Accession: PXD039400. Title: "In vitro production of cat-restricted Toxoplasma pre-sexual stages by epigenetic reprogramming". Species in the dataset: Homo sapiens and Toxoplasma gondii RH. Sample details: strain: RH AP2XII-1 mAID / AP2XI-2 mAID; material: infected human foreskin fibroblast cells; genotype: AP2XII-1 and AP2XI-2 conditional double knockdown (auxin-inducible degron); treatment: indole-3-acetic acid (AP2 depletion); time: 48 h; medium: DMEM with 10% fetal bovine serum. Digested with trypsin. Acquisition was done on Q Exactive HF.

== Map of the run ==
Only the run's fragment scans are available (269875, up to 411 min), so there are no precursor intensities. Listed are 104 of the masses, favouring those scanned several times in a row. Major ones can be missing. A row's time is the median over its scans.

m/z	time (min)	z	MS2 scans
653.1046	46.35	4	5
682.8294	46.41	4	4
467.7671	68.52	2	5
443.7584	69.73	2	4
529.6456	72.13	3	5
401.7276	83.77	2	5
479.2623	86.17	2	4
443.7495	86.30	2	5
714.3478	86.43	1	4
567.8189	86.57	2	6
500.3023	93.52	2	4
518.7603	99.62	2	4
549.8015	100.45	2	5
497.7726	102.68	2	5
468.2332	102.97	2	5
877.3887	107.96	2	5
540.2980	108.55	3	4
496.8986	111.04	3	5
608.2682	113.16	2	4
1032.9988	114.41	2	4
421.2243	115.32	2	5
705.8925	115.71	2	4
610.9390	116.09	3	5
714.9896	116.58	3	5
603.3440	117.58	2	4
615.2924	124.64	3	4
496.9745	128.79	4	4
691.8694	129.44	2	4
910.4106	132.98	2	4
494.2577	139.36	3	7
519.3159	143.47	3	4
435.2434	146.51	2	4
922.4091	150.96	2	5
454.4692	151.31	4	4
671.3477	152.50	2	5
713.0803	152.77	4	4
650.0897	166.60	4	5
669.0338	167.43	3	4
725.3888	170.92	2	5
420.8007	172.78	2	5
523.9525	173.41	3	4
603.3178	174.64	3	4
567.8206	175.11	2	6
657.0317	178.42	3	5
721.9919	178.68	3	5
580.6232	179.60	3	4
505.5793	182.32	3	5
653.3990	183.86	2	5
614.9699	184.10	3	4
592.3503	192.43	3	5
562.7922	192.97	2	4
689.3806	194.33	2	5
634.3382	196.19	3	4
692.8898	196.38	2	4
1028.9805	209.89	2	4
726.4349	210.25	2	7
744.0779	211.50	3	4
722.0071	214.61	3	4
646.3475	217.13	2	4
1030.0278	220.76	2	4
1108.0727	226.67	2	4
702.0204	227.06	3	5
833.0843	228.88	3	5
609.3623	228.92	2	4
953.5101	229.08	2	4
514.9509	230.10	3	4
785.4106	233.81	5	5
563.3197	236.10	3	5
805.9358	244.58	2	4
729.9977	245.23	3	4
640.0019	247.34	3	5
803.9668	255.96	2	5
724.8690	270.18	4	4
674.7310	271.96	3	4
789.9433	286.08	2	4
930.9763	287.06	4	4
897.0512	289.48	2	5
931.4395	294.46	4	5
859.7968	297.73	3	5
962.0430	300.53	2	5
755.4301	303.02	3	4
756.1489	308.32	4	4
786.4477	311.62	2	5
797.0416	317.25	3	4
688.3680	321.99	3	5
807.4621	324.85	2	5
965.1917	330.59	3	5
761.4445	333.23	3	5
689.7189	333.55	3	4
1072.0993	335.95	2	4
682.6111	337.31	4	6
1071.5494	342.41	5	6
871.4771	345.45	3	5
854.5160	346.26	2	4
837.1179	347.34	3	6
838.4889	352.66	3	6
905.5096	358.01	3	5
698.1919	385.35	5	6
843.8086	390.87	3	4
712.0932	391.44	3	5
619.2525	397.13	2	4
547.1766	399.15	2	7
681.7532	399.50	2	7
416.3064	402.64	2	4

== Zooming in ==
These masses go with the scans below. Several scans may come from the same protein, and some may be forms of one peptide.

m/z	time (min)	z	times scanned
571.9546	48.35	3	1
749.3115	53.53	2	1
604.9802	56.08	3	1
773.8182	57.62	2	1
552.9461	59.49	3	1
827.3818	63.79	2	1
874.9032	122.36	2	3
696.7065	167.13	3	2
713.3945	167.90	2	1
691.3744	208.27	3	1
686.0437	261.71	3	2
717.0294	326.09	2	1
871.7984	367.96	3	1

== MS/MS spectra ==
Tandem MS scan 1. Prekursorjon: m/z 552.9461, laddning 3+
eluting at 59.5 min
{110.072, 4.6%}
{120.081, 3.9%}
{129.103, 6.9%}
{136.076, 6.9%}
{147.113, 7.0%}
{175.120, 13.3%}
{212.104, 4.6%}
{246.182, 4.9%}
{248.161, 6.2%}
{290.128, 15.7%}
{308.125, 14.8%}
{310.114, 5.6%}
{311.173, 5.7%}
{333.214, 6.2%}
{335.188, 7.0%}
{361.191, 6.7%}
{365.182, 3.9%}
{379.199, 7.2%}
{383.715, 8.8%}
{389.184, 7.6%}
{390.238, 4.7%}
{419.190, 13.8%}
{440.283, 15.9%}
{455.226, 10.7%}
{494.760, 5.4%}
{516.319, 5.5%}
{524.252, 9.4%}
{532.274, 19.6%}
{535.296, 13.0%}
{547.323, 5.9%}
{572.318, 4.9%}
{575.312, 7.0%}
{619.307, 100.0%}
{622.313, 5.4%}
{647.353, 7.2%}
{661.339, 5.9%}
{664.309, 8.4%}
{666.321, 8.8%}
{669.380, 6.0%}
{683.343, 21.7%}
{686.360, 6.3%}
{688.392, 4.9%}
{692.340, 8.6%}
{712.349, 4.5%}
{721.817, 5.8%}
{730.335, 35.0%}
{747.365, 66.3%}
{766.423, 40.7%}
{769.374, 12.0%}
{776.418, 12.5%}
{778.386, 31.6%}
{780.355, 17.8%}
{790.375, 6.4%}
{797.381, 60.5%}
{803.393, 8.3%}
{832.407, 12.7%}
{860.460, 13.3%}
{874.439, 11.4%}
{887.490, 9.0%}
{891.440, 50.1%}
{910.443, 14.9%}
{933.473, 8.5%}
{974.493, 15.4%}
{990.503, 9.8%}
Assigned peaks: {"175.120": "y(1) +R", "419.190": "y(3) +ED", "532.274": "y(4) +I", "619.307": "y(5) +S", "747.365": "y(6) +Q", "974.493": "y(8) +NL", "455.226": "b(4)", "683.343": "b(6) +VE", "797.381": "b(7) +N", "730.335": "y(6)-NH3", "365.182": "y(6)-H2O++", "780.355": "b(7)-NH3", "212.104": "int(PN)", "311.173": "int(PNV)"}
Peptide call: KDPNVENLQSIEDR [almost certain]

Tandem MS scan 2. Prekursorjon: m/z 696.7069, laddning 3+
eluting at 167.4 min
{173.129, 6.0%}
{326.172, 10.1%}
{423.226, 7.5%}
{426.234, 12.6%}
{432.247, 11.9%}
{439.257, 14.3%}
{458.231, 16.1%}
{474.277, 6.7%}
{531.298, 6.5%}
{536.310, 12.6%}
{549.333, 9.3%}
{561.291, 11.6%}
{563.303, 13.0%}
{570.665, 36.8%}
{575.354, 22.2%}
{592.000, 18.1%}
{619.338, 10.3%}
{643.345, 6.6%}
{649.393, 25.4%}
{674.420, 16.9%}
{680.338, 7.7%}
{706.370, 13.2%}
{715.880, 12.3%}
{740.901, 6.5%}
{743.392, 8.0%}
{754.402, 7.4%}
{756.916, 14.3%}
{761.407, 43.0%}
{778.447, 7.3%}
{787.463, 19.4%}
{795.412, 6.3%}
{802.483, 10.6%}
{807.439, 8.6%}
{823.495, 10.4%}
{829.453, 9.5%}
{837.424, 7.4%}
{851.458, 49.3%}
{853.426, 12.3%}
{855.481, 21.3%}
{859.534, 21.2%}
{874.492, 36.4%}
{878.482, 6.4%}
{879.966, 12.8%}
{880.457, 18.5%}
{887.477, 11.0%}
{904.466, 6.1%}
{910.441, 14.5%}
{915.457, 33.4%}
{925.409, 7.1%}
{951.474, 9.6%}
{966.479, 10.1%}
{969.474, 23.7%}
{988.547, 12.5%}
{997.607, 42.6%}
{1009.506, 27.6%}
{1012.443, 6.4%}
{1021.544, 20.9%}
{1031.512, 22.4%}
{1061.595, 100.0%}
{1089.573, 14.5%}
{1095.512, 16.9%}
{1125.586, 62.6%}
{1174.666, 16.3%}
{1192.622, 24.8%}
Assigned peaks: {"915.457": "y(7)", "458.231": "y(7)++", "1125.586": "y(9) +PL", "563.303": "y(9)++", "740.901": "y(12)++ +EIL", "887.477": "y(15)++ +PPV", "592.000": "y(15)+++", "754.402": "y(6)-CH4SO", "851.458": "y(7)-CH4SO", "426.234": "y(7)-CH4SO++", "1061.595": "y(9)-CH4SO", "531.298": "y(9)-CH4SO++", "878.482": "y(15)-H2O++"}
Peptide call: EANPPVEILPLPHM[Oxidation]M[Oxidation]VLR [about even]

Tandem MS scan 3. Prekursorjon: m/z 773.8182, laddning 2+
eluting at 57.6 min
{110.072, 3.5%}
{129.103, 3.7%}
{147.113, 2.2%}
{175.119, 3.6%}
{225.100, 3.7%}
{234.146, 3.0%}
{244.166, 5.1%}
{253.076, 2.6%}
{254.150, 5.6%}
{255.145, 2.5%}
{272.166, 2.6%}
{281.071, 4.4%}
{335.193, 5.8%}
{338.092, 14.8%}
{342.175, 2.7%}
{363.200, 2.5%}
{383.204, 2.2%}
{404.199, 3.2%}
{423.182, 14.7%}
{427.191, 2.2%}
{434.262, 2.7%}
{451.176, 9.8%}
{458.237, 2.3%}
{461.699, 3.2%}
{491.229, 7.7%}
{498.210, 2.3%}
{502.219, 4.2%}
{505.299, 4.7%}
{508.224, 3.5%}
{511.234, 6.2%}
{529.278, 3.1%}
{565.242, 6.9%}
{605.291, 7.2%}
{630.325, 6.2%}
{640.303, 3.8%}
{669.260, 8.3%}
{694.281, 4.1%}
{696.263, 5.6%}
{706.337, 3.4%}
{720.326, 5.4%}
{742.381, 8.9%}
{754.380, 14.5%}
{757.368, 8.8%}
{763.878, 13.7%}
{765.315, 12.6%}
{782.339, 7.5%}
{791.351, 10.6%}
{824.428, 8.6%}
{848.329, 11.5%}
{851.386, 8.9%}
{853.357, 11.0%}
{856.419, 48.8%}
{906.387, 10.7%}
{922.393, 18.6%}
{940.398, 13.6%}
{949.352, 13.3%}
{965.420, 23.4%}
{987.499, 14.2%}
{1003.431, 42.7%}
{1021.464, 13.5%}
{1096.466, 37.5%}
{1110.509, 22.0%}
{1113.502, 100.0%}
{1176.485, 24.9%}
Assigned peaks: {"147.113": "y(1) +K", "244.166": "y(2) +P", "404.199": "y(3) +C[Carbamidomethyl]", "491.229": "y(4) +S", "851.386": "y(7) +C[Carbamidomethyl]TV", "965.420": "y(8) +N", "1096.466": "y(9) +M", "281.071": "b(2) +C[Pyro-carbamidomethyl]H", "338.092": "b(3) +G", "451.176": "b(4) +I", "696.263": "b(6) +MN", "129.103": "y(1)-H2O", "253.076": "a(2)", "423.182": "a(4)", "765.315": "parent-NH3++", "110.072": "immonium H"}
Peptide call: C[Pyro-carbamidomethyl]HGIMNC[Carbamidomethyl]TVSC[Carbamidomethyl]PK [more likely than not]

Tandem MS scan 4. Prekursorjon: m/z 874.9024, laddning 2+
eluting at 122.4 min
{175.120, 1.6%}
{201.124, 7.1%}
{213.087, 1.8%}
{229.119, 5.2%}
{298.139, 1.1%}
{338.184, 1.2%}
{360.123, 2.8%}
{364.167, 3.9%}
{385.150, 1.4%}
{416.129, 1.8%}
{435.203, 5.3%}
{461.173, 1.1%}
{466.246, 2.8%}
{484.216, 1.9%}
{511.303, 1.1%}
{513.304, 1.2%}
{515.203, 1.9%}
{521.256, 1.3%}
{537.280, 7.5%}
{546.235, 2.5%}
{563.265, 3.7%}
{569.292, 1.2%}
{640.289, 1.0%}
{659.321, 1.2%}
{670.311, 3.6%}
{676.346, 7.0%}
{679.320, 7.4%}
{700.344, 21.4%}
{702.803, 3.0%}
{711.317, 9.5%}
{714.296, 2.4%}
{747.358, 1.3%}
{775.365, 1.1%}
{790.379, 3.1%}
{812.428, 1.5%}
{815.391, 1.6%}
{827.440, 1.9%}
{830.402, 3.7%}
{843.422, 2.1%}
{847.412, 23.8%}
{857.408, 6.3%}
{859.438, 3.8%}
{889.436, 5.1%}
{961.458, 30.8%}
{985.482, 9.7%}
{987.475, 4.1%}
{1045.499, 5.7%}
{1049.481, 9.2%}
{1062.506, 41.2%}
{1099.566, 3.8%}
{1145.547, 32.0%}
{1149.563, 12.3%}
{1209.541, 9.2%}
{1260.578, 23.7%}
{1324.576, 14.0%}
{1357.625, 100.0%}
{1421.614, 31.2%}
Assigned peaks: {"175.120": "y(1) +R", "338.184": "y(2) +Y", "466.246": "y(3) +Q", "537.280": "y(4) +A", "700.344": "y(5) +Y", "847.412": "y(6) +F", "961.458": "y(7) +N", "1062.506": "y(8) +T", "1209.541": "y(9) +M[Oxidation]", "1324.576": "y(10) +D", "1421.614": "y(11) +P", "711.317": "y(11)++", "229.119": "b(2) +DL", "1145.547": "y(9)-CH4SO", "1260.578": "y(10)-CH4SO", "1357.625": "y(11)-CH4SO", "679.320": "y(11)-CH4SO++", "702.803": "y(11)-NH3++", "201.124": "a(2)", "213.087": "int(PD)", "360.123": "int(PDM[Oxidation])", "461.173": "int(PDM[Oxidation]T)"}
Peptide call: DLVPDM[Oxidation]TNFYAQYR [almost certain]

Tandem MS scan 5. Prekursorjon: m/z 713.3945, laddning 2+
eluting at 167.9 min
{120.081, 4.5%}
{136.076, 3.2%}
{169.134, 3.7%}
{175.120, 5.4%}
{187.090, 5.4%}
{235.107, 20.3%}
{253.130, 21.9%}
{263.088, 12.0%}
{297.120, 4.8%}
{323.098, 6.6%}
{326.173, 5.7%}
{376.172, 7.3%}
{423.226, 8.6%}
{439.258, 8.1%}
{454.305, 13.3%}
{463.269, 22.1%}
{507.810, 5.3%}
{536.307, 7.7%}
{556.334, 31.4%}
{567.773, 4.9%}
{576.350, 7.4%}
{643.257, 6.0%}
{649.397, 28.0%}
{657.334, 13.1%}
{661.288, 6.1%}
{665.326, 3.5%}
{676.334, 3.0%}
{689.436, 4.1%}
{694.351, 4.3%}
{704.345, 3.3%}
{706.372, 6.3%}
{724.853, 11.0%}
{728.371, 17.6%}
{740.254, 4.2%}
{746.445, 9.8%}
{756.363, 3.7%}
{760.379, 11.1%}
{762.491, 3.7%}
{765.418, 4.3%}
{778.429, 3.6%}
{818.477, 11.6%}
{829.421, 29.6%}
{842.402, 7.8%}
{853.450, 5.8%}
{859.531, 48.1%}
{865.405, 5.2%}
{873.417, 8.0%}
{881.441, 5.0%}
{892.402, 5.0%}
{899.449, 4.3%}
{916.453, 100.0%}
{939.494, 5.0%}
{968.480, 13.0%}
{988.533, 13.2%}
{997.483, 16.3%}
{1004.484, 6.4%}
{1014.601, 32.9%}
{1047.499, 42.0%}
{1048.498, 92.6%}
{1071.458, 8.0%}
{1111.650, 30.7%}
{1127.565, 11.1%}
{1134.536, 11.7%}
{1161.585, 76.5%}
Assigned peaks: {"253.130": "y(2) +PH", "463.269": "y(4) +PL", "576.350": "y(5) +L", "689.436": "y(6) +I", "818.477": "y(7) +E", "1014.601": "y(9) +PV", "507.810": "y(9)++", "1111.650": "y(10) +P", "556.334": "y(10)++", "297.120": "b(3)-H2O"}
Peptide call: EANPPVEILPLPH [almost certain]

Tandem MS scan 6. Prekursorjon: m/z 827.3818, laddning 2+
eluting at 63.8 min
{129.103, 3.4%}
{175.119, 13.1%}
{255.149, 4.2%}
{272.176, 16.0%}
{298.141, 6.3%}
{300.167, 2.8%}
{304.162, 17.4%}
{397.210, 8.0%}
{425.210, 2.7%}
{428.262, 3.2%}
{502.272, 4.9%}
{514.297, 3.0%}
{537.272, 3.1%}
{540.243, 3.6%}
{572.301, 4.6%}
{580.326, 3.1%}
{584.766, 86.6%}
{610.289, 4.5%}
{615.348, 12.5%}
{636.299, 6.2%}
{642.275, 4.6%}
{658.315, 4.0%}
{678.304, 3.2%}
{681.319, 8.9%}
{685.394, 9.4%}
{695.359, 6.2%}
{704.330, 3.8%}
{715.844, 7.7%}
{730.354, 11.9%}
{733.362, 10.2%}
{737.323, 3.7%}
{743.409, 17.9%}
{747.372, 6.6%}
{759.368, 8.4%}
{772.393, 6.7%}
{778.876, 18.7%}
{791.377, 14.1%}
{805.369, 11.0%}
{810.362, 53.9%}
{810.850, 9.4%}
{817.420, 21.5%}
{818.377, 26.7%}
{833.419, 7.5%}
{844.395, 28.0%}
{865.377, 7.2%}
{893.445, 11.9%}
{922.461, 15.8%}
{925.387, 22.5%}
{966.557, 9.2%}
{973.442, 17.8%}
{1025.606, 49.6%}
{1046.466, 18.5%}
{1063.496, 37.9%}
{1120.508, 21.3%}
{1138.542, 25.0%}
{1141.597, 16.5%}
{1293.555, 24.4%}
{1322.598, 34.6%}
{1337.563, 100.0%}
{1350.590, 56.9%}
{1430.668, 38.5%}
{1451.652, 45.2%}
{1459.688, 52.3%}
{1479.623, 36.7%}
Assigned peaks: {"175.119": "y(1) +R", "304.162": "y(2) +E", "681.319": "y(5) +FTE", "810.362": "y(6) +E", "925.387": "y(7) +D", "584.766": "y(9)++ +SR", "642.275": "y(10)++ +D", "300.167": "b(2) +WI", "844.395": "b(7)", "973.442": "b(8) +E", "1120.508": "b(9) +F", "1350.590": "b(11) +TE", "1479.623": "b(12) +E", "1063.496": "y(8)-H2O", "1337.563": "y(11)-NH3", "272.176": "a(2)", "1322.598": "a(11)", "1451.652": "a(12)", "818.377": "parent-H2O++"}
Peptide call: WIADSRDEFTEER [almost certain]

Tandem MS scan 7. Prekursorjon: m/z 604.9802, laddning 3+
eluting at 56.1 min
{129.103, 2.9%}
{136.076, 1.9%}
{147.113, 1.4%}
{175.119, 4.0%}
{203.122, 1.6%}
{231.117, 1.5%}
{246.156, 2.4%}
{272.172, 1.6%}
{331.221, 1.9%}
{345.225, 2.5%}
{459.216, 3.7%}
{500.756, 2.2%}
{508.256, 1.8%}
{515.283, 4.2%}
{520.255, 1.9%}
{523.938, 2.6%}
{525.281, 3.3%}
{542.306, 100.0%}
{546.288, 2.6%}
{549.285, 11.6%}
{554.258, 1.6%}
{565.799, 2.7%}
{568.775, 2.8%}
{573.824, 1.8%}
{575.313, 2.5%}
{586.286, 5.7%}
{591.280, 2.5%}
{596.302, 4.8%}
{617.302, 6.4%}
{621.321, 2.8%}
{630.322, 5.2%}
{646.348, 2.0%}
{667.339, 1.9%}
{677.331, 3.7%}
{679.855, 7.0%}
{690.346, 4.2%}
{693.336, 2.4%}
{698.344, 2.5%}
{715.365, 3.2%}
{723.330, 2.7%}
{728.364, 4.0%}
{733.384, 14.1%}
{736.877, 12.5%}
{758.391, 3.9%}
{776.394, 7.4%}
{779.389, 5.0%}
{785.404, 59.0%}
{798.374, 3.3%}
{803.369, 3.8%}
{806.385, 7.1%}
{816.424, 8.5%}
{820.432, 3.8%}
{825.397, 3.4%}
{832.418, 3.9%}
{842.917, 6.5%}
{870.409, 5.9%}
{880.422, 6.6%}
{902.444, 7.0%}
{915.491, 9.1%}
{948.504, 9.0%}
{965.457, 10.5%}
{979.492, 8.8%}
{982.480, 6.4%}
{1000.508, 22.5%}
Assigned peaks: {"175.119": "y(1) +R", "331.221": "y(2) +R", "565.799": "y(9)++", "630.322": "y(10)++ +E", "679.855": "y(11)++ +V", "736.877": "y(12)++ +N", "785.404": "y(13)++ +P", "523.938": "y(13)+++", "842.917": "y(14)++ +D", "621.321": "y(10)-H2O++", "728.364": "y(12)-NH3++", "776.394": "y(13)-H2O++", "554.258": "int(PNVEN)", "667.339": "int(PNVENL)"}
Peptide call: KDPNVENLQSIEDRR [almost certain]

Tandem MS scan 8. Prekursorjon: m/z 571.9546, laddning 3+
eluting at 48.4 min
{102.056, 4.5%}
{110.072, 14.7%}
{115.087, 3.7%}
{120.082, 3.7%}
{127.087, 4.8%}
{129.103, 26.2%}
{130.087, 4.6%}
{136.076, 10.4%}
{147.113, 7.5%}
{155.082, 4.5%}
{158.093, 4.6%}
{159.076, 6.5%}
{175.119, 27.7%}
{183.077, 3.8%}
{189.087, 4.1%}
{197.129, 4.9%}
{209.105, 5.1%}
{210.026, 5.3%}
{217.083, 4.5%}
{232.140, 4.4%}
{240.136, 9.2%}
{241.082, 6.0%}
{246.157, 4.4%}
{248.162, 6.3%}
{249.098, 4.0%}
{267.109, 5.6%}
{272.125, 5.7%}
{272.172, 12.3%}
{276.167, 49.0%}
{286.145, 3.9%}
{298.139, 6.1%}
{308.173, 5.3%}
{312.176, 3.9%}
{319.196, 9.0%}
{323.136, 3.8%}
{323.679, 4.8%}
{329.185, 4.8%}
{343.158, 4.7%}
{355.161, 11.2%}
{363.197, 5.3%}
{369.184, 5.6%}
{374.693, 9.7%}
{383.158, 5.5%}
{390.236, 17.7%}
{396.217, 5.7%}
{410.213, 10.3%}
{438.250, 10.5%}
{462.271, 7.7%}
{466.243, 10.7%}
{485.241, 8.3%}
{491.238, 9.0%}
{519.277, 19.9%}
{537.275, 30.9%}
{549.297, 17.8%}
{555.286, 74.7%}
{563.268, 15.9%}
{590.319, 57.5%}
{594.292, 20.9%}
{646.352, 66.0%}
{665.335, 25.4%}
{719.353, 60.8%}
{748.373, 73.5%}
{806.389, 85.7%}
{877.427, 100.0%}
Assigned peaks: {"147.113": "y(1) +K", "248.162": "y(2) +T", "319.196": "y(3) +A", "390.236": "y(4) +A", "519.277": "y(5) +E", "590.319": "y(6) +A", "719.353": "y(7) +E", "806.389": "y(8) +S", "877.427": "y(9) +A", "159.076": "b(2) +AS", "329.185": "b(4) +VA", "466.243": "b(5) +H", "537.275": "b(6) +A", "665.335": "b(7) +Q", "129.103": "y(1)-H2O", "130.087": "y(1)-NH3", "240.136": "b(3)-H2O", "748.373": "b(8)-H2O", "374.693": "b(8)-H2O++", "410.213": "b(9)-H2O++", "438.250": "a(5)", "189.087": "int(SE-CO)", "209.105": "int(AH)", "217.083": "int(SE)", "272.125": "int(AEA)", "308.173": "int(VAH)", "343.158": "int(AEAA)", "102.056": "immonium E", "110.072": "immonium H"}
Peptide call: ASVAHAQTAASEAEAATK [almost certain]

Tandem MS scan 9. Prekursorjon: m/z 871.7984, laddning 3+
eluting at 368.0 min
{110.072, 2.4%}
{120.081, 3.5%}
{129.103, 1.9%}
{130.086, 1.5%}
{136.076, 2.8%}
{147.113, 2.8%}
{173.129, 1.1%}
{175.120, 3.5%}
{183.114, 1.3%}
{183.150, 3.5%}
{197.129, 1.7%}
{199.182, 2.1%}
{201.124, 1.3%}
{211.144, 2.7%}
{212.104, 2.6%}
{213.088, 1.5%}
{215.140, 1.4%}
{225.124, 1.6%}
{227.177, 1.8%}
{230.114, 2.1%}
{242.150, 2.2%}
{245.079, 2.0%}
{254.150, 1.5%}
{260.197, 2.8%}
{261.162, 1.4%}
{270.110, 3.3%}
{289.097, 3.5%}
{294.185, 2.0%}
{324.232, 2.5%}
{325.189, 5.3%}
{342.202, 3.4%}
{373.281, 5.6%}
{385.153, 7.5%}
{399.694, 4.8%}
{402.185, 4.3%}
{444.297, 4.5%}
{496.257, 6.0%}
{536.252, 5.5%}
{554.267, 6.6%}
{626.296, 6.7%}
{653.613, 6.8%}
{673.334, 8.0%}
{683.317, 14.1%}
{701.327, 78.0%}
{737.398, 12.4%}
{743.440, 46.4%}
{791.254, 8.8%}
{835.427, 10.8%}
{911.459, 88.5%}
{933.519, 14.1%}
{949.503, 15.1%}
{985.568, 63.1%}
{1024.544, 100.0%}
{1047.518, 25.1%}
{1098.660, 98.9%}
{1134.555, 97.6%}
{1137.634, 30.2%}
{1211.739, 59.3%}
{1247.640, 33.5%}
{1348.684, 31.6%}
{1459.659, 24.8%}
Assigned peaks: {"147.113": "y(1) +K", "260.197": "y(2) +L", "373.281": "y(3) +I", "1047.518": "y(9)", "1134.555": "y(10) +S", "1247.640": "y(11) +L", "1348.684": "y(12) +T", "701.327": "b(6)", "399.694": "b(7)++ +P", "911.459": "b(8) +I", "1024.544": "b(9) +L", "1137.634": "b(10) +L", "129.103": "y(1)-H2O", "130.086": "y(1)-NH3", "536.252": "b(5)-H2O", "683.317": "b(6)-H2O", "673.334": "a(6)", "173.129": "int(SL-CO)", "183.114": "int(SL-H2O)", "183.150": "int(PI-CO)", "197.129": "int(TL-H2O)", "199.182": "int(IL-CO)", "201.124": "int(SL)", "211.144": "int(PI)", "212.104": "int(QT-H2O)", "215.140": "int(TL)", "227.177": "int(IL)", "230.114": "int(QT)", "242.150": "int(LQ)", "245.079": "int(DE)", "261.162": "int(LF)", "324.232": "int(PIL)", "342.202": "int(EVI)", "110.072": "immonium H", "120.081": "immonium F"}
Peptide call: HTDSLFPILLQTLSDESDEVILK [almost certain]

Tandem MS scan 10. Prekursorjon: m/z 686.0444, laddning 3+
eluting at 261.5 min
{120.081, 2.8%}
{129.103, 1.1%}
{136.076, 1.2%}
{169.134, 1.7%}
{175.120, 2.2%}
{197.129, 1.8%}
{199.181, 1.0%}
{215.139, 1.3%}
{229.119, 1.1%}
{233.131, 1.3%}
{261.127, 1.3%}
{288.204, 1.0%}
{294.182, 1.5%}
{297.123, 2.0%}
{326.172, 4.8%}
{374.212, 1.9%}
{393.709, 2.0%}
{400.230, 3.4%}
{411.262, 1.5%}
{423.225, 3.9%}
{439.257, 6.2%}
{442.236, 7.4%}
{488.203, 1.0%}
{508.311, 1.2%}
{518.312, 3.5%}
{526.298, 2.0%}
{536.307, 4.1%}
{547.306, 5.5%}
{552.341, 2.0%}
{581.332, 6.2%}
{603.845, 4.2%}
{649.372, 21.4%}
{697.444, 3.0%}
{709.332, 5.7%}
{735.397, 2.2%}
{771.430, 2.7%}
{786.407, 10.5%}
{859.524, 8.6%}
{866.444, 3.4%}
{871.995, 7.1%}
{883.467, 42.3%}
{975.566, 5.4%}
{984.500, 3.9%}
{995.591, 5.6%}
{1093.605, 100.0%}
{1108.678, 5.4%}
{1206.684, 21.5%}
Against scan 5, this peptide measures about 630.34 Da heavier. Moved by the same mass: that scan's y(2) to 883.467 (y(7) here), y(4) to 1093.605 (y(9) here), y(5) to 1206.684 (y(10) here).
Assigned peaks: {"175.120": "y(1) +R", "288.204": "y(2) +L", "518.312": "y(4) +MV", "786.407": "y(6) +HM", "393.709": "y(6)++", "883.467": "y(7) +P", "442.236": "y(7)++", "1093.605": "y(9) +PL", "547.306": "y(9)++", "1206.684": "y(10) +L", "603.845": "y(10)++", "581.332": "y(15)+++", "866.444": "y(7)-NH3", "297.123": "b(3)-H2O", "169.134": "int(PV-CO)", "197.129": "int(PV)", "229.119": "int(VE)", "294.182": "int(PPV)", "326.172": "int(PVE)", "423.225": "int(PPVE)", "439.257": "int(PVEI)", "536.307": "int(PPVEI)", "552.341": "int(PVEIL)"}
Peptide call: EANPPVEILPLPHMMVLR [highly likely]

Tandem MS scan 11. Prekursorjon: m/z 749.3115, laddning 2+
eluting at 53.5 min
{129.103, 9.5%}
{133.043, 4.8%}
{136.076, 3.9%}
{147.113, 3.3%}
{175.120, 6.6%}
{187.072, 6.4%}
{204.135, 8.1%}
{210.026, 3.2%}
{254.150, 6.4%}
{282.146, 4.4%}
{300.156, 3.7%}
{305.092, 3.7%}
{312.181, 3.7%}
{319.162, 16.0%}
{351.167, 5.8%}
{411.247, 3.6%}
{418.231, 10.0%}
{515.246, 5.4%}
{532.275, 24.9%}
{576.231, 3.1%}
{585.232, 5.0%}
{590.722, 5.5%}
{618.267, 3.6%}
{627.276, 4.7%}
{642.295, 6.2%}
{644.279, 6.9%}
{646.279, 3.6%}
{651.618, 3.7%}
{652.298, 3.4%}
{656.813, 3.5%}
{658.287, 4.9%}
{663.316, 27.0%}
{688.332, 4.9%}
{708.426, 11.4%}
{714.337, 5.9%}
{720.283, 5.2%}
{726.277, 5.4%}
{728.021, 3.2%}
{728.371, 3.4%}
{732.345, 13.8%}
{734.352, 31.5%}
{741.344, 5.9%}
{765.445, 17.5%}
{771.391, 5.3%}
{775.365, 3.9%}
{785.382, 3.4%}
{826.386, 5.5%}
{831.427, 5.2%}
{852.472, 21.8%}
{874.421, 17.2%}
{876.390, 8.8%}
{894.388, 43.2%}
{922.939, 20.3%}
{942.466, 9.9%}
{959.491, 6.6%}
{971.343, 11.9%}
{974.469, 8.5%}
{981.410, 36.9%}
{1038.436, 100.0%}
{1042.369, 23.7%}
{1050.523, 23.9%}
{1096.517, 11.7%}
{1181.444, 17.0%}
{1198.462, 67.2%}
Assigned peaks: {"147.113": "y(1) +K", "204.135": "y(2) +G", "319.162": "y(3) +D", "418.231": "y(4) +V", "532.275": "y(5) +N", "663.316": "y(6) +M", "734.352": "y(7) +A", "894.388": "y(8) +C[Carbamidomethyl]", "981.410": "y(9) +S", "1038.436": "y(10) +G", "1198.462": "y(11) +C[Carbamidomethyl]", "187.072": "b(2) +EG", "300.156": "b(3) +I", "129.103": "y(1)-H2O", "515.246": "y(5)-NH3", "1181.444": "y(11)-NH3", "282.146": "b(3)-H2O", "305.092": "int(C[Carbamidomethyl]GS)", "133.043": "immonium C(cam)"}
Peptide call: EGIC[Carbamidomethyl]GSC[Carbamidomethyl]AMNVDGK [almost certain]

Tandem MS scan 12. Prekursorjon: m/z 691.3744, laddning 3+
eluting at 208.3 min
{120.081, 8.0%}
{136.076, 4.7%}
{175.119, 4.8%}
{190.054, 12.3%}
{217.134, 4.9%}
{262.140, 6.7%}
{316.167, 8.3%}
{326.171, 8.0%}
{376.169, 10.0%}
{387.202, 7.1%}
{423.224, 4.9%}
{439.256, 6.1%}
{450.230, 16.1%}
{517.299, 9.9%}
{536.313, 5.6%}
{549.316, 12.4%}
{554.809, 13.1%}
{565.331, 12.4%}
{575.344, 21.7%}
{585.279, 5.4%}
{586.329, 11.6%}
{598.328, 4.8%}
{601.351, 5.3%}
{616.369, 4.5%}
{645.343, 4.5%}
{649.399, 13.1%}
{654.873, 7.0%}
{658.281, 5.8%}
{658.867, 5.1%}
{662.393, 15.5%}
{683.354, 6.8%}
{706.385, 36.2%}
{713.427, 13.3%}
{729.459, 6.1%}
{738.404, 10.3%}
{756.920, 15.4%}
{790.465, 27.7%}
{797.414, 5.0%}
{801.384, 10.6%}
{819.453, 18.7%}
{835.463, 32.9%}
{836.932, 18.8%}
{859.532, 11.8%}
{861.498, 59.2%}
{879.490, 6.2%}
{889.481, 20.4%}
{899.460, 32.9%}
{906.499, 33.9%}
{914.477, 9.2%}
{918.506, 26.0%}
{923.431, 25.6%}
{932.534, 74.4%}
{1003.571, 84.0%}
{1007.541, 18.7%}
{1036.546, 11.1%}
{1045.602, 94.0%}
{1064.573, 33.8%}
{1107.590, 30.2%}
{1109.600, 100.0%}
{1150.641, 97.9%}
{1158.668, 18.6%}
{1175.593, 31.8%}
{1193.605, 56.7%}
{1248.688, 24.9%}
Assigned peaks: {"175.119": "y(1) +R", "899.460": "y(7)", "450.230": "y(7)++", "1109.600": "y(9) +PL", "879.490": "y(15)++", "601.351": "y(5)-CH4SO", "738.404": "y(6)-CH4SO", "835.463": "y(7)-CH4SO", "1045.602": "y(9)-CH4SO"}
Peptide call: EANPPVEILPLPHM[Oxidation]MVLR [less likely]; or EANPPVEILPLPHMM[Oxidation]VLR [less likely]
Same sequence; the site is what is uncertain.
Looks chimeric with: MPFAAAQLGLGFR, 2+, precursor 689.87. Ions: b(3) 376.169, y(5) 549.316, y(8) 861.498, y(9) 932.534, y(10) 1003.571, y(11) 1150.641

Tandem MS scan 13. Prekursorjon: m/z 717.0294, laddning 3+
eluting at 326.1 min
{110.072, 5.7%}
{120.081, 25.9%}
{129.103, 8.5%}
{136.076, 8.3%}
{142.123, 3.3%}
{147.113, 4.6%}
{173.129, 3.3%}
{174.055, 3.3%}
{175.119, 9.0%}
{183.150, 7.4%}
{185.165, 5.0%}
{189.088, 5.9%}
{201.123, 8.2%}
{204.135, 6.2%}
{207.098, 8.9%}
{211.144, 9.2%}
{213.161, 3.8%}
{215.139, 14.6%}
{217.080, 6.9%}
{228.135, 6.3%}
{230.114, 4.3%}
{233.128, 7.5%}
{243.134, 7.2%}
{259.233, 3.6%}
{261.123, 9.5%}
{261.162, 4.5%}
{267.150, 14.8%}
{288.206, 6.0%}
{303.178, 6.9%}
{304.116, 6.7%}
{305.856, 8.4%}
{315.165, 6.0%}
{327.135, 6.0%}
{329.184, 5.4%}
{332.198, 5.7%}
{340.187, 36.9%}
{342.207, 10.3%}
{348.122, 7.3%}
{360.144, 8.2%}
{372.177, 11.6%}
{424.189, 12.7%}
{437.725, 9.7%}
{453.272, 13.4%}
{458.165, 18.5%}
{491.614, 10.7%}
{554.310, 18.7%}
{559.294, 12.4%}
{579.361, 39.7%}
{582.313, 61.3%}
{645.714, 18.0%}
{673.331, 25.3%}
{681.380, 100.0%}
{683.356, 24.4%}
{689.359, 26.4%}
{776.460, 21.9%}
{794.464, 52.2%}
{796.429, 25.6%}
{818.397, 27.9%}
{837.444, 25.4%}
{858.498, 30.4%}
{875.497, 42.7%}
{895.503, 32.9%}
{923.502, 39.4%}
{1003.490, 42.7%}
Assigned peaks: no ion series assigned
Peptide call: unidentified

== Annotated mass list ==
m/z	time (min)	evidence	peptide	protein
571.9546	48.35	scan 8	ASVAHAQTAASEAEAATK	Succinate dehydrogenase [ubiquinone] iron-sulfur subunit, mitochondrial (B9PZR3)
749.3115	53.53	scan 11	EGIC[Carbamidomethyl]GSC[Carbamidomethyl]AMNVDGK	Succinate dehydrogenase [ubiquinone] iron-sulfur subunit, mitochondrial (B9PZR3)
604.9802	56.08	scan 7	KDPNVENLQSIEDRR	Succinate dehydrogenase [ubiquinone] iron-sulfur subunit, mitochondrial (B9PZR3)
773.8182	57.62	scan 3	C[Pyro-carbamidomethyl]HGIMNC[Carbamidomethyl]TVSC[Carbamidomethyl]PK (uncertain)	Succinate dehydrogenase [ubiquinone] iron-sulfur subunit, mitochondrial (B9PZR3), if the peptide is right
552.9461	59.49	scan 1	KDPNVENLQSIEDR	Succinate dehydrogenase [ubiquinone] iron-sulfur subunit, mitochondrial (B9PZR3)
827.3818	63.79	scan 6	WIADSRDEFTEER	Succinate dehydrogenase [ubiquinone] iron-sulfur subunit, mitochondrial (B9PZR3)
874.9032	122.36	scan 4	DLVPDM[Oxidation]TNFYAQYR	Succinate dehydrogenase [ubiquinone] iron-sulfur subunit, mitochondrial (B9PZR3)
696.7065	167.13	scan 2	EANPPVEILPLPHM[Oxidation]M[Oxidation]VLR (uncertain)	Succinate dehydrogenase [ubiquinone] iron-sulfur subunit, mitochondrial (B9PZR3), if the peptide is right
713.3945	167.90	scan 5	EANPPVEILPLPH	Succinate dehydrogenase [ubiquinone] iron-sulfur subunit, mitochondrial (B9PZR3)
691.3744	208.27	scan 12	EANPPVEILPLPHM[Oxidation]MVLR (only a guess)	Succinate dehydrogenase [ubiquinone] iron-sulfur subunit, mitochondrial (B9PZR3), if the peptide is right
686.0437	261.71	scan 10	EANPPVEILPLPHMMVLR	Succinate dehydrogenase [ubiquinone] iron-sulfur subunit, mitochondrial (B9PZR3)
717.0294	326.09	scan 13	unassigned	-
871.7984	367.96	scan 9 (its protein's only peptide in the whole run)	HTDSLFPILLQTLSDESDEVILK	VAC14 (rests on one peptide)

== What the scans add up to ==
- Scans 1, 4, 5, 6, 7, 8, 10 and 11: 8 peptides of Succinate dehydrogenase [ubiquinone] iron-sulfur subunit, mitochondrial (BN1205_030620, B9PZR3, Toxoplasma gondii). These scans cover residues 21-38, 97-110, 161-192, 205-219 and 259-271 of its 342 residues. Scans 2, 3 and 12 may belong here too.